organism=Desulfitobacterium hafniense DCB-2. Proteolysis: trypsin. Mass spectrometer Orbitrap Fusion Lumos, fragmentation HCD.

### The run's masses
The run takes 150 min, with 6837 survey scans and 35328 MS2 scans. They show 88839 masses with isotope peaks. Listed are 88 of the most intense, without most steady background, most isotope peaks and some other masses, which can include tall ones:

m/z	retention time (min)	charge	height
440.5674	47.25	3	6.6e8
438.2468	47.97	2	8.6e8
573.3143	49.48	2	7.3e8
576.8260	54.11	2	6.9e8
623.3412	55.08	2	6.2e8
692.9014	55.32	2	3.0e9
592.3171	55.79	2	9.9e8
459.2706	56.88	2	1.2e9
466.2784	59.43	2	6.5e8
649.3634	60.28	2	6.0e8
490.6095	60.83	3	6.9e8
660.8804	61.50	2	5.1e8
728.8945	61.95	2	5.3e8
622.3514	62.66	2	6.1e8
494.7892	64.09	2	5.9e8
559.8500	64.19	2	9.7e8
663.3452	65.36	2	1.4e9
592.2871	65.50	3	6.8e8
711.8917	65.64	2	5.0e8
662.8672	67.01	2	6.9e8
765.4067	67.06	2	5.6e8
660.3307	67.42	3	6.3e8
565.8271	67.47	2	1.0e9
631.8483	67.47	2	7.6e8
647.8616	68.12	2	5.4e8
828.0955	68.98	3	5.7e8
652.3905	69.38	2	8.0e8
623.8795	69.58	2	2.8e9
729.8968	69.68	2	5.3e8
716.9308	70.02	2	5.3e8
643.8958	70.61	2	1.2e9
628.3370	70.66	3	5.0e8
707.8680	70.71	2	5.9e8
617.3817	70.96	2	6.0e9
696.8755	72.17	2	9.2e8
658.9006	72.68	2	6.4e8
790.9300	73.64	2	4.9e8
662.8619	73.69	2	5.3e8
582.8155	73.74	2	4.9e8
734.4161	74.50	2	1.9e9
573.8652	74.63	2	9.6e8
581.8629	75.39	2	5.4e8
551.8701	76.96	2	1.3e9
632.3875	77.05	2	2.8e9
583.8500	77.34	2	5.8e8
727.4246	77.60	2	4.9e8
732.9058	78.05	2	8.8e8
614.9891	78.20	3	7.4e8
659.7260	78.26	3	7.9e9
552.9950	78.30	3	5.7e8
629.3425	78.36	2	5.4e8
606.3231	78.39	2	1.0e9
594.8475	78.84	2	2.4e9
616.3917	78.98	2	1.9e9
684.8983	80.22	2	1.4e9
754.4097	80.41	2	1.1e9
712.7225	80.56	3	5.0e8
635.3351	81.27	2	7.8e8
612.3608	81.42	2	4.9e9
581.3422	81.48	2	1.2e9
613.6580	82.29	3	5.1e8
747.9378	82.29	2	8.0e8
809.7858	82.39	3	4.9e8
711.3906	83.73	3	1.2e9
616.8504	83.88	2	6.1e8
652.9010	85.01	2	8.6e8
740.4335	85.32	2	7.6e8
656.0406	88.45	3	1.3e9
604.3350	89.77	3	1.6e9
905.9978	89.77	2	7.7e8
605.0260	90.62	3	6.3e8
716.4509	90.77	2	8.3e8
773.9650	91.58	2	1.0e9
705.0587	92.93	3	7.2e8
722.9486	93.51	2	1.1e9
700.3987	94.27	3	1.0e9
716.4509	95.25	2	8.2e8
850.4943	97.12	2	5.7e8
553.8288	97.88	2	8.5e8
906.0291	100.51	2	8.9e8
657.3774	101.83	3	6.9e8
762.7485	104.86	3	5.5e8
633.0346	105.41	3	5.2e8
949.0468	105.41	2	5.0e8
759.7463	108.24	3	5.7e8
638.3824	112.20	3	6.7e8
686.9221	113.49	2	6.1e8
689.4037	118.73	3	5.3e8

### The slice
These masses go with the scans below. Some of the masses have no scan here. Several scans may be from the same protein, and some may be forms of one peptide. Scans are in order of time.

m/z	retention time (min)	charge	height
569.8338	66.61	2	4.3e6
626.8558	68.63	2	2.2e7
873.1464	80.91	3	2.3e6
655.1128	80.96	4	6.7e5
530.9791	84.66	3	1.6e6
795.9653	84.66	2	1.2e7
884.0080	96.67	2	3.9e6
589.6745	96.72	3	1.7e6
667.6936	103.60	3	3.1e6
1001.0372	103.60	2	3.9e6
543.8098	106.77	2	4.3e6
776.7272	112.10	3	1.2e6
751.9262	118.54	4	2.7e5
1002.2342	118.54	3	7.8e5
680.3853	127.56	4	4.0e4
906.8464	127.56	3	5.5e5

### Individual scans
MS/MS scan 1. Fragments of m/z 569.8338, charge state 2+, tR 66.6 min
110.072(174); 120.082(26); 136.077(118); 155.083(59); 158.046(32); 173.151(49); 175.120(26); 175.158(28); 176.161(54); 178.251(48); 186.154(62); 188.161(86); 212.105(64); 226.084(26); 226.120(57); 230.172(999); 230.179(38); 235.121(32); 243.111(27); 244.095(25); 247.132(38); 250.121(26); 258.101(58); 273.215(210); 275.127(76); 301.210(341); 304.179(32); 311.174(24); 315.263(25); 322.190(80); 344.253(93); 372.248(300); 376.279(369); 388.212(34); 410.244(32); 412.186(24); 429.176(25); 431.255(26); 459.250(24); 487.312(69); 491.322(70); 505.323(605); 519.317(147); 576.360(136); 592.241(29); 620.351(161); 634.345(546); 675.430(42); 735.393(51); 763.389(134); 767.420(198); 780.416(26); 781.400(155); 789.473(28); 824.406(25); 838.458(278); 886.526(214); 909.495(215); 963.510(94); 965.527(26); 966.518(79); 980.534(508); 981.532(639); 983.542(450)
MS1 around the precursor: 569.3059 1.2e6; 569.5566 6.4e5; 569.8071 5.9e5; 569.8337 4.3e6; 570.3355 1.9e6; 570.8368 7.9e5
Labelled peaks: none made
Top candidate: no reliable match

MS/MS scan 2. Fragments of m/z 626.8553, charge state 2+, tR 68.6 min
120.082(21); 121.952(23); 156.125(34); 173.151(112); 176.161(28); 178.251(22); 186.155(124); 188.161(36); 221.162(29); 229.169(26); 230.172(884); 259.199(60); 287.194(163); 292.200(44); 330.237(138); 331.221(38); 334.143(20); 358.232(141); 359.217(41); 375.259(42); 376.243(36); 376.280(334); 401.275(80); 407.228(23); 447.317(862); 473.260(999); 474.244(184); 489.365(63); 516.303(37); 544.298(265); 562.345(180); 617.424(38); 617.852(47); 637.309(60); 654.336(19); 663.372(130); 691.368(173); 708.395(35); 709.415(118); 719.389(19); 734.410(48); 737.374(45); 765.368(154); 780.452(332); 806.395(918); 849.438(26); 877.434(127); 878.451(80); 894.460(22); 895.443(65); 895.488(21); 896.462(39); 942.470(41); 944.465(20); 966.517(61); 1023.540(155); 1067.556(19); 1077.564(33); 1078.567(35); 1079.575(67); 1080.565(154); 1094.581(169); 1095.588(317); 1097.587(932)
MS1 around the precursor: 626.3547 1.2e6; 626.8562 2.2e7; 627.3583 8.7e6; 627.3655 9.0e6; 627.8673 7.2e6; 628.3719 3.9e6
Labelled peaks: 376.280: y(1)+, 447.317: y(2)+, 562.345: y(3)+, 709.415: y(4)+, 780.452: y(5)+, 895.488: y(6)+, 966.517: y(7)+, 287.194: b(1)+, 358.232: b(2)+, 473.260: b(3)+, 544.298: b(4)+, 691.368: b(5)+, 806.395: b(6)+, 877.434: b(7)+, 878.451: y(6)-NH3+, 259.199: a(1)+, 330.237: a(2)+, 516.303: a(4)+, 663.372: a(5)+, 849.438: a(7)+, 617.852: p-H2O++, 334.143: int DAF, 120.082: immonium F, 230.172: intact tag
Top candidate: [TMT6plex]-GADAFDAK[TMT6plex] (confidence 0.99)
Source protein: Uncharacterized protein (Dhaf_4512, B8FWL5)

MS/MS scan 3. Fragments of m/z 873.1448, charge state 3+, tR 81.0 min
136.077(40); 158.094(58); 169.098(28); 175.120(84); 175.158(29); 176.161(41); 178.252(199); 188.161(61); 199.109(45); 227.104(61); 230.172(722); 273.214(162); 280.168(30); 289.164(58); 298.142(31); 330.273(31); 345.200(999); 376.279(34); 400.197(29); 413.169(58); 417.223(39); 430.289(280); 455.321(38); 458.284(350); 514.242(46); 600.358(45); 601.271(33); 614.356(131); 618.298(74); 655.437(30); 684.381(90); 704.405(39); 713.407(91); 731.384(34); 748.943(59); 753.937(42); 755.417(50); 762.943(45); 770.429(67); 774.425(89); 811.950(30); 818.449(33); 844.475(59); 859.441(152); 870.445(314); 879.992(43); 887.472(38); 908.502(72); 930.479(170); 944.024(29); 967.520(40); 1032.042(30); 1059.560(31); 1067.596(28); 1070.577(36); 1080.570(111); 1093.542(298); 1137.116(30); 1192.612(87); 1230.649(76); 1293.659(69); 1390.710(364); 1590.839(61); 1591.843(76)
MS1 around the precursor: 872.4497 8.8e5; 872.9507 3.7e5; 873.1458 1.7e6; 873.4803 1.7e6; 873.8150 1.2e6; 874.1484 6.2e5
Labelled peaks: 175.120: y(1)+, 289.164: y(3)+, 417.223: y(4)+, 618.298: y(6)+, 731.384: y(7)+, 859.441: y(9)+, 930.479: y(10)+, 1093.542: y(11)+, 1192.612: y(12)+, 1293.659: y(13)+, 1390.710: y(14)+, 967.520: y(17)++, 1032.042: y(18)++, 1080.570: y(19)++, 1137.116: y(20)++, 345.200: b(1)+, 458.284: b(2)+, 684.381: b(4)+, 755.417: b(5)+, 870.445: b(6)+, 614.356: b(7)++, 713.407: b(9)++, 762.943: b(10)++, 844.475: b(11)++, 879.992: b(12)++, 908.502: b(13)++, 944.024: b(14)++, 158.094: y(1)-NH3+, 400.197: y(4)-NH3+, 514.242: y(5)-NH3+, 601.271: y(6)-NH3+, 704.405: b(9)-H2O++, 753.937: b(10)-H2O++, 430.289: a(2)+, 199.109: int PT, 227.104: int PE, 298.142: int PEA, 413.169: int PEAD, 455.321: int K[TMT6plex]P, 655.437: int K[TMT6plex]PTV, 770.429: int PEADK[TMT6plex], 136.077: immonium Y, 230.172: intact tag
Top candidate: [TMT6plex]-DIPEADK[TMT6plex]PTVYAGAISNQGGR (confidence 0.99)
Source protein: Periplasmic binding protein (Dhaf_0343, B8G1N7)

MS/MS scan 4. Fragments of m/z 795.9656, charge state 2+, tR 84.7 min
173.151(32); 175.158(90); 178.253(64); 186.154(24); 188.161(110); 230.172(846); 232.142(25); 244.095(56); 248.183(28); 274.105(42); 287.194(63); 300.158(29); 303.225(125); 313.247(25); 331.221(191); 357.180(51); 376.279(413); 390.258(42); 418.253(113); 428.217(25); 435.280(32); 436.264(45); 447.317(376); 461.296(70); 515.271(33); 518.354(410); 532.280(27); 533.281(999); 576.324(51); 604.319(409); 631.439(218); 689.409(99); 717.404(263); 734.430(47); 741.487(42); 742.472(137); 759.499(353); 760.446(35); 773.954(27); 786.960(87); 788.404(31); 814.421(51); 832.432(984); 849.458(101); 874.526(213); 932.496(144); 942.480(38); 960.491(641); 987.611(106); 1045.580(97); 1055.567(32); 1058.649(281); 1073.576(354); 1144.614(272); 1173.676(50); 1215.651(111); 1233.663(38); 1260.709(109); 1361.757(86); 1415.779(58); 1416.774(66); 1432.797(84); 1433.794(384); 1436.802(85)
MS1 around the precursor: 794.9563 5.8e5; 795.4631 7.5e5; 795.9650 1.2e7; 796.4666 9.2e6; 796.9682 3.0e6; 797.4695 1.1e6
Labelled peaks: 376.279: y(1)+, 447.317: y(2)+, 518.354: y(3)+, 631.439: y(4)+, 759.499: y(5)+, 874.526: y(6)+, 987.611: y(7)+, 1058.649: y(8)+, 1173.676: y(9)+, 1260.709: y(10)+, 331.221: b(1)+, 418.253: b(2)+, 533.281: b(3)+, 604.319: b(4)+, 717.404: b(5)+, 832.432: b(6)+, 960.491: b(7)+, 1073.576: b(8)+, 1144.614: b(9)+, 1215.651: b(10)+, 742.472: y(5)-NH3+, 515.271: b(3)-H2O+, 814.421: b(6)-H2O+, 942.480: b(7)-H2O+, 1055.567: b(8)-H2O+, 303.225: a(1)+, 390.258: a(2)+, 576.324: a(4)+, 689.409: a(5)+, 932.496: a(7)+, 1045.580: a(8)+, 786.960: p-H2O++, 244.095: int DQ, 274.105: int SDA, 300.158: int DAL, 357.180: int LDQ, 428.217: int ALDQ, 230.172: intact tag
Top candidate: [TMT6plex]-TSDALDQLAAK[TMT6plex] (confidence 0.99)
Source protein: Periplasmic binding protein (Dhaf_0343, B8G1N7)

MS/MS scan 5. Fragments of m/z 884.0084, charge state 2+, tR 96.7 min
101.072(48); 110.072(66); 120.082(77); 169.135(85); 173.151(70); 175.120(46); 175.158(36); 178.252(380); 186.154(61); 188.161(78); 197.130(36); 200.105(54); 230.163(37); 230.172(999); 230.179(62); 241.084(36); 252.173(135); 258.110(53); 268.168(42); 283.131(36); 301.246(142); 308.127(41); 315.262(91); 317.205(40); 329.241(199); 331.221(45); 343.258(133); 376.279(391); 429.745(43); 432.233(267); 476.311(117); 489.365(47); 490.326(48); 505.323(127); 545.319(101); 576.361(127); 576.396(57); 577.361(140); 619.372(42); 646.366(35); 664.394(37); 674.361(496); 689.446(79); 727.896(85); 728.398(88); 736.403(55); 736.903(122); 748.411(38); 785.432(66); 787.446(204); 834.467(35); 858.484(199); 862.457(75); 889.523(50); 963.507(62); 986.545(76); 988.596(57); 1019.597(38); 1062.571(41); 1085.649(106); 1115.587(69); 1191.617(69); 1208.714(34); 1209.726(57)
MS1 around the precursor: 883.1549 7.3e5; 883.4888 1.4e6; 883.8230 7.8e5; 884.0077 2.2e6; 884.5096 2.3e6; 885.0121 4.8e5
Labelled peaks: 376.279: y(1)+, 489.365: y(2)+, 576.396: y(3)+, 1019.597: y(7)+, 343.258: b(1)+, 490.326: b(2)+, 619.372: b(3)+, 748.411: b(4)+, 862.457: b(5)+, 963.507: b(6)+, 1062.571: b(7)+, 1191.617: b(8)+, 315.262: a(1)+, 834.467: a(5)+, 120.082: immonium F, 230.172: intact tag
Top candidate: [TMT6plex]-LFEENTVESLK[TMT6plex] (confidence 0.99)
Source protein: Periplasmic binding protein (Dhaf_0343, B8G1N7)

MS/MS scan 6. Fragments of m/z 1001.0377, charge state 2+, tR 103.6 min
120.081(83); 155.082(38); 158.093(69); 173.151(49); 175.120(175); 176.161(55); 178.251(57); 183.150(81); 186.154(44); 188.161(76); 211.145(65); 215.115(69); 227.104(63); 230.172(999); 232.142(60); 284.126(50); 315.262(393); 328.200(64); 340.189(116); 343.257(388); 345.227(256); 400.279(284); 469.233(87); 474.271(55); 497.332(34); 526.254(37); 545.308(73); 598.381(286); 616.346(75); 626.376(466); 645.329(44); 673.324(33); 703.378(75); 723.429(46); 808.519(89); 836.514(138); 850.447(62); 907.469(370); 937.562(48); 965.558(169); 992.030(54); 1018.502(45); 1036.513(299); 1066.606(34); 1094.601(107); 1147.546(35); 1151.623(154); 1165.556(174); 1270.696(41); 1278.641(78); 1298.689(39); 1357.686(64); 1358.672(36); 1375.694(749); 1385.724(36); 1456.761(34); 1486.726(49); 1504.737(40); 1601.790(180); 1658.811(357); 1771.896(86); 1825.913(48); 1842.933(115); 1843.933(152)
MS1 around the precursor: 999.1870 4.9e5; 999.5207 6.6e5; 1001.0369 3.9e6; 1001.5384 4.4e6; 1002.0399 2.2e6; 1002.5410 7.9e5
Labelled peaks: 175.120: y(1)+, 232.142: y(2)+, 345.227: y(3)+, 474.271: y(4)+, 545.308: y(5)+, 616.346: y(6)+, 703.378: y(7)+, 850.447: y(8)+, 907.469: y(9)+, 1036.513: y(10)+, 1165.556: y(11)+, 1278.641: y(12)+, 1375.694: y(13)+, 1504.737: y(14)+, 1601.790: y(15)+, 1658.811: y(16)+, 343.257: b(1)+, 400.279: b(2)+, 497.332: b(3)+, 626.376: b(4)+, 723.429: b(5)+, 836.514: b(6)+, 965.558: b(7)+, 1094.601: b(8)+, 1151.623: b(9)+, 1298.689: b(10)+, 1385.724: b(11)+, 1456.761: b(12)+, 158.093: y(1)-NH3+, 215.115: y(2)-NH3+, 328.200: y(3)-NH3+, 1018.502: y(10)-H2O+, 1147.546: y(11)-H2O+, 1357.686: y(13)-H2O+, 1358.672: y(13)-NH3+, 1486.726: y(14)-H2O+, 315.262: a(1)+, 598.381: a(4)+, 808.519: a(6)+, 937.562: a(7)+, 1066.606: a(8)+, 1270.696: a(10)+, 992.030: p-H2O++, 155.082: int GP, 183.150: int PL-CO, 211.145: int PL, 227.104: int PE, 284.126: int GPE, 340.189: int EPL, 469.233: int EPLE, 526.254: int PLEEG, 673.324: int PLEEGF, 120.081: immonium F, 230.172: intact tag
Top candidate: [TMT6plex]-LGPEPLEEGFSAAELGR (confidence 0.99)
Source protein: Formamidopyrimidine-DNA glycosylase (mutM, B8FU83)

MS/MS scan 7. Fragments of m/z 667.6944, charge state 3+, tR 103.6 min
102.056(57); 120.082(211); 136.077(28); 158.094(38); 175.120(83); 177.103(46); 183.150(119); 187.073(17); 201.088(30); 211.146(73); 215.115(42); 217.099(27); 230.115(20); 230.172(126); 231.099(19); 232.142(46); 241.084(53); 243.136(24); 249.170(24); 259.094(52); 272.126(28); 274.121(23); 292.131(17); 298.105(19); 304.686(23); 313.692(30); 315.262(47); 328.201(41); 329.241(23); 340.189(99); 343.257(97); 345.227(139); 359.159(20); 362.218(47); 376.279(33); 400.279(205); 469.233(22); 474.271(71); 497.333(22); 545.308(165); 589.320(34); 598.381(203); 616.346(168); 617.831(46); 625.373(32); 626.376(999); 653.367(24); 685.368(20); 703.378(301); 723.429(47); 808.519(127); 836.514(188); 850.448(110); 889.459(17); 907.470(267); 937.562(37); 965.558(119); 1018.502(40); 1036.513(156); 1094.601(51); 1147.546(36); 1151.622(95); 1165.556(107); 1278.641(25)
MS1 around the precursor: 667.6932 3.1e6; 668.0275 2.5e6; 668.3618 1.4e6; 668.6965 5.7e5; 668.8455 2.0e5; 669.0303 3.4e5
Same neutral mass as scan 6, in a different charge state and at about the same time. Shared peaks include that scan's y(5)+, y(6)+, y(7)+, y(8)+, y(9)+, y(10)+, y(11)+ and y(12)+.
Labelled peaks: 175.120: y(1)+, 232.142: y(2)+, 345.227: y(3)+, 474.271: y(4)+, 545.308: y(5)+, 616.346: y(6)+, 703.378: y(7)+, 850.448: y(8)+, 907.470: y(9)+, 1036.513: y(10)+, 1165.556: y(11)+, 1278.641: y(12)+, 343.257: b(1)+, 400.279: b(2)+, 497.333: b(3)+, 626.376: b(4)+, 723.429: b(5)+, 836.514: b(6)+, 965.558: b(7)+, 1094.601: b(8)+, 1151.622: b(9)+, 158.094: y(1)-NH3+, 215.115: y(2)-NH3+, 328.201: y(3)-NH3+, 685.368: y(7)-H2O+, 889.459: y(9)-H2O+, 1018.502: y(10)-H2O+, 1147.546: y(11)-H2O+, 315.262: a(1)+, 598.381: a(4)+, 808.519: a(6)+, 937.562: a(7)+, 183.150: int PL-CO, 187.073: int EG, 201.088: int AE, 211.146: int PL, 230.115: int SAA, 231.099: int EE-CO, 241.084: int EE-H2O, 243.136: int LE, 259.094: int EE, 272.126: int AAE, 274.121: int GFS-H2O, 292.131: int GFS, 340.189: int EPL, 359.159: int SAAE, 469.233: int EPLE, 102.056: immonium E, 120.082: immonium F, 230.172: intact tag
Top candidate: [TMT6plex]-LGPEPLEEGFSAAELGR (confidence 0.99)
Source protein: Formamidopyrimidine-DNA glycosylase (mutM, B8FU83)

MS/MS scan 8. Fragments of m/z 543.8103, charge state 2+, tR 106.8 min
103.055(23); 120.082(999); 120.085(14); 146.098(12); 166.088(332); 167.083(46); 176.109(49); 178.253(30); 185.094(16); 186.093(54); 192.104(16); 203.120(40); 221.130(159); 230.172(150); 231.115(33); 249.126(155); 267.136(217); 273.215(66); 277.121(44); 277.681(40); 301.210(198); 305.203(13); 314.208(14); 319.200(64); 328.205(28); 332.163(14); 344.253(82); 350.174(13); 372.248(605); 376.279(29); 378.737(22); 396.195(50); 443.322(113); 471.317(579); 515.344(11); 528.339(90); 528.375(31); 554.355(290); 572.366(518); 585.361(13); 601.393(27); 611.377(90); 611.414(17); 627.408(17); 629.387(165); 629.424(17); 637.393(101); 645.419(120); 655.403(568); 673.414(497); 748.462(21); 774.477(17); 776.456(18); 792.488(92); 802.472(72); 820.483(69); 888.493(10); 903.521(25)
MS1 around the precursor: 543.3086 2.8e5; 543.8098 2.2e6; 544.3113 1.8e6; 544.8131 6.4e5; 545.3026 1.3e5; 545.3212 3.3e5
Labelled peaks: none made
Top candidate: not identified

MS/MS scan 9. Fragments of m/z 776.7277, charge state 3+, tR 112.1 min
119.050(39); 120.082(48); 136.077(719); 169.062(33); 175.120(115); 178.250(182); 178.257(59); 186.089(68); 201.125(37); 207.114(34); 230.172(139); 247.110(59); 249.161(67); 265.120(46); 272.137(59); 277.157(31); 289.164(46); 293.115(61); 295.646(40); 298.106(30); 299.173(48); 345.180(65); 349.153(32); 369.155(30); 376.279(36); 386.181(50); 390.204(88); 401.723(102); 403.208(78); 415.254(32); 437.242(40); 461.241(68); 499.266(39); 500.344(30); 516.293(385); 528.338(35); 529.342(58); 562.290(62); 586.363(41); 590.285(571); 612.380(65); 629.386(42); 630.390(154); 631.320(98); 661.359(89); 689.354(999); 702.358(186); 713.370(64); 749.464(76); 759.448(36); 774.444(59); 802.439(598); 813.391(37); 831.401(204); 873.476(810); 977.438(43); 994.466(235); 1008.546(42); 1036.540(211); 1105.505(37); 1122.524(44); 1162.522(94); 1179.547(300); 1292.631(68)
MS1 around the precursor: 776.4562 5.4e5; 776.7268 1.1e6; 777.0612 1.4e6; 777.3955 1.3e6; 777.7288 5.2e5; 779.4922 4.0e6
Labelled peaks: 175.120: y(1)+, 289.164: y(2)+, 403.208: y(3)+, 516.293: y(4)+, 631.320: y(5)+, 702.358: y(6)+, 831.401: y(7)+, 994.466: y(8)+, 1122.524: y(9)+, 1179.547: y(10)+, 1292.631: y(11)+, 390.204: b(1)+, 461.241: b(2)+, 590.285: b(3)+, 689.354: b(4)+, 802.439: b(5)+, 873.476: b(6)+, 1036.540: b(7)+, 272.137: y(2)-NH3+, 386.181: y(3)-NH3+, 499.266: y(4)-NH3+, 813.391: y(7)-H2O+, 977.438: y(8)-NH3+, 1105.505: y(9)-NH3+, 1162.522: y(10)-NH3+, 562.290: a(3)+, 661.359: a(4)+, 774.444: a(5)+, 1008.546: a(7)+, 186.089: int GQ, 249.161: int YL-CO, 265.120: int YE-CO, 277.157: int YL, 293.115: int YE, 299.173: int LGQ, 349.153: int GQY, 136.077: immonium Y, 230.172: intact tag
Top candidate: [TMT6plex]-C[Carbamidomethyl]AEVIAYLGQYEADLNNR (confidence 0.99)
Source protein: Periplasmic binding protein (Dhaf_0343, B8G1N7)

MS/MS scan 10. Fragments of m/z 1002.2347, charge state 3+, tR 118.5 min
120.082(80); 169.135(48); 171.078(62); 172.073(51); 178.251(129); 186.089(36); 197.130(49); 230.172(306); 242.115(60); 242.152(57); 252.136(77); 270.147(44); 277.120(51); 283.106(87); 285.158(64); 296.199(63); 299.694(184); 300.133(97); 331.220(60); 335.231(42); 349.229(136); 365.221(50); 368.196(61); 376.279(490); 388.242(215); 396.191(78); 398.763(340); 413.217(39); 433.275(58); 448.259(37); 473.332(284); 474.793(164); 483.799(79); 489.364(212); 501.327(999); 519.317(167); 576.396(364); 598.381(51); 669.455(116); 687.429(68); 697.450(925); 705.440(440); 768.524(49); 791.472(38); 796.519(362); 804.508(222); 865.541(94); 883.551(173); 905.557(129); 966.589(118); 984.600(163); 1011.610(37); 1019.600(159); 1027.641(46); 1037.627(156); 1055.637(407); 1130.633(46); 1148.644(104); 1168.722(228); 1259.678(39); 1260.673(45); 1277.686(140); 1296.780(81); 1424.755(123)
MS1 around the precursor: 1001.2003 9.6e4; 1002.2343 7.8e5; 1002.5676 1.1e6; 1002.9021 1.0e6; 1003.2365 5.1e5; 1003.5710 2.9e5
Against scan 5, this peptide measures about 1237.68 Da heavier. Shared peaks include scan 5's y(1)+, y(2)+, y(3)+ and y(7)+.
Labelled peaks: 376.279: y(1)+, 489.364: y(2)+, 576.396: y(3)+, 705.440: y(4)+, 804.508: y(5)+, 905.557: y(6)+, 1019.600: y(7)+, 1148.644: y(8)+, 1277.686: y(9)+, 1424.755: y(10)+, 331.220: b(1)+, 388.242: b(2)+, 501.327: b(3)+, 598.381: b(4)+, 697.450: b(5)+, 796.519: b(6)+, 883.551: b(7)+, 984.600: b(8)+, 1055.637: b(9)+, 1168.722: b(10)+, 1296.780: b(11)+, 687.429: y(4)-H2O+, 1130.633: y(8)-H2O+, 1259.678: y(9)-H2O+, 865.541: b(7)-H2O+, 966.589: b(8)-H2O+, 1037.627: b(9)-H2O+, 473.332: a(3)+, 669.455: a(5)+, 768.524: a(6)+, 1027.641: a(9)+, 169.135: int PV-CO, 172.073: int GN, 186.089: int QG, 197.130: int PV, 242.152: int IQ, 277.120: int FE, 285.158: int GNL, 296.199: int PVV, 300.133: int QGN, 413.217: int IQGN, 120.082: immonium F, 230.172: intact tag, 1260.673: y(9)-H2O+ M+1
Top candidate: [TMT6plex]-TGIPVVSTAIQGNLFEENTVESLK[TMT6plex] (confidence 0.99)
Source protein: Periplasmic binding protein (Dhaf_0343, B8G1N7)

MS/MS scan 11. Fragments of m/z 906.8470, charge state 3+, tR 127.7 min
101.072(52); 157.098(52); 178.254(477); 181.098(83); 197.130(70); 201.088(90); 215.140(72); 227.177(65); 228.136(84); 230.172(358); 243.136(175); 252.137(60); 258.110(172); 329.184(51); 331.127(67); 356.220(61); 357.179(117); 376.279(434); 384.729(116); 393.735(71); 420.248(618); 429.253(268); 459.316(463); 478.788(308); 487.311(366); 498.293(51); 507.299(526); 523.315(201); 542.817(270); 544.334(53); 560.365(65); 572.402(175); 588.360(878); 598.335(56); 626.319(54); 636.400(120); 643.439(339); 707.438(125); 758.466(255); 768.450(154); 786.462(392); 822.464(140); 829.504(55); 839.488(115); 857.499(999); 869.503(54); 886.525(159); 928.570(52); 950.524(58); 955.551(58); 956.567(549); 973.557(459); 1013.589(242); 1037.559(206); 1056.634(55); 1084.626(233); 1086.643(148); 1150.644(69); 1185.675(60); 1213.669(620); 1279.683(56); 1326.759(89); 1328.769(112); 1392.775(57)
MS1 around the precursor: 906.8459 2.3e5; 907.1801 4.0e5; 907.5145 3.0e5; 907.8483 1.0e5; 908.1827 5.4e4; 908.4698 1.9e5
Labelled peaks: 376.279: y(1)+, 523.315: y(2)+, 636.400: y(3)+, 707.438: y(4)+, 822.464: y(5)+, 950.524: y(6)+, 1037.559: y(7)+, 1150.644: y(8)+, 1279.683: y(9)+, 1392.775: y(10)+, 487.311: b(3)+, 588.360: b(4)+, 786.462: b(6)+, 857.499: b(7)+, 956.567: b(8)+, 1013.589: b(9)+, 1084.626: b(10)+, 1213.669: b(11)+, 1326.759: b(12)+, 572.402: y(3)-CH4SO+, 643.439: y(4)-CH4SO+, 886.525: y(6)-CH4SO+, 973.557: y(7)-CH4SO+, 1086.643: y(8)-CH4SO+, 1328.769: y(10)-CH4SO+, 768.450: b(6)-H2O+, 839.488: b(7)-H2O+, 459.316: a(3)+, 560.365: a(4)+, 758.466: a(6)+, 829.504: a(7)+, 928.570: a(8)+, 1056.634: a(10)+, 1185.675: a(11)+, 157.098: int GV, 201.088: int AE, 215.140: int EI-CO, 227.177: int IL, 228.136: int AVG, 243.136: int EI, 258.110: int GAE, 329.184: int LSQ, 331.127: int SQD, 356.220: int EIL, 357.179: int VGAE, 101.072: immonium Q, 230.172: intact tag
Top candidate: [TMT6plex]-TGVTPTAVGAEILELSQDALM[Oxidation]K[TMT6plex] (confidence 0.99)
Source protein: Transcriptional regulator, LysR family (Dhaf_1826, B8FQH9)

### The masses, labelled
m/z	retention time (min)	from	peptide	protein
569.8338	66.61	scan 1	not assigned	-
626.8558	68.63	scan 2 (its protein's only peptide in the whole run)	[TMT6plex]-GADAFDAK[TMT6plex]	Uncharacterized protein (B8FWL5) (rests on one peptide)
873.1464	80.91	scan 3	[TMT6plex]-DIPEADK[TMT6plex]PTVYAGAISNQGGR	Periplasmic binding protein (B8G1N7)
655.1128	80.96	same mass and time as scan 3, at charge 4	[TMT6plex]-DIPEADK[TMT6plex]PTVYAGAISNQGGR	Periplasmic binding protein (B8G1N7)
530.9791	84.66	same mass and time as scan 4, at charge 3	[TMT6plex]-TSDALDQLAAK[TMT6plex]	Periplasmic binding protein (B8G1N7)
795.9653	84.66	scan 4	[TMT6plex]-TSDALDQLAAK[TMT6plex]	Periplasmic binding protein (B8G1N7)
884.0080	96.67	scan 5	[TMT6plex]-LFEENTVESLK[TMT6plex]	Periplasmic binding protein (B8G1N7)
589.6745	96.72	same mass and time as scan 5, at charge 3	[TMT6plex]-LFEENTVESLK[TMT6plex]	Periplasmic binding protein (B8G1N7)
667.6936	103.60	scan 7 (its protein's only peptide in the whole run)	[TMT6plex]-LGPEPLEEGFSAAELGR	mutM (rests on one peptide)
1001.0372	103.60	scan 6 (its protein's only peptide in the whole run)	[TMT6plex]-LGPEPLEEGFSAAELGR	mutM (rests on one peptide)
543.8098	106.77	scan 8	not assigned	-
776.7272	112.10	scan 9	[TMT6plex]-C[Carbamidomethyl]AEVIAYLGQYEADLNNR	Periplasmic binding protein (B8G1N7)
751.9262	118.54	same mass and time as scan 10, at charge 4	[TMT6plex]-TGIPVVSTAIQGNLFEENTVESLK[TMT6plex]	Periplasmic binding protein (B8G1N7)
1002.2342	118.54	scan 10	[TMT6plex]-TGIPVVSTAIQGNLFEENTVESLK[TMT6plex]	Periplasmic binding protein (B8G1N7)
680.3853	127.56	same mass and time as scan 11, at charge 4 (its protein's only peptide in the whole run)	[TMT6plex]-TGVTPTAVGAEILELSQDALM[Oxidation]K[TMT6plex]	Transcriptional regulator, LysR family (B8FQH9) (rests on one peptide)
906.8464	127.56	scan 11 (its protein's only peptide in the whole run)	[TMT6plex]-TGVTPTAVGAEILELSQDALM[Oxidation]K[TMT6plex]	Transcriptional regulator, LysR family (B8FQH9) (rests on one peptide)

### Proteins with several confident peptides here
- Scans 3, 4, 5, 9 and 10: 5 peptides of Periplasmic binding protein (Dhaf_0343, B8G1N7). These scans cover residues 139-173, 185-202 and 205-225 of its 373 residues.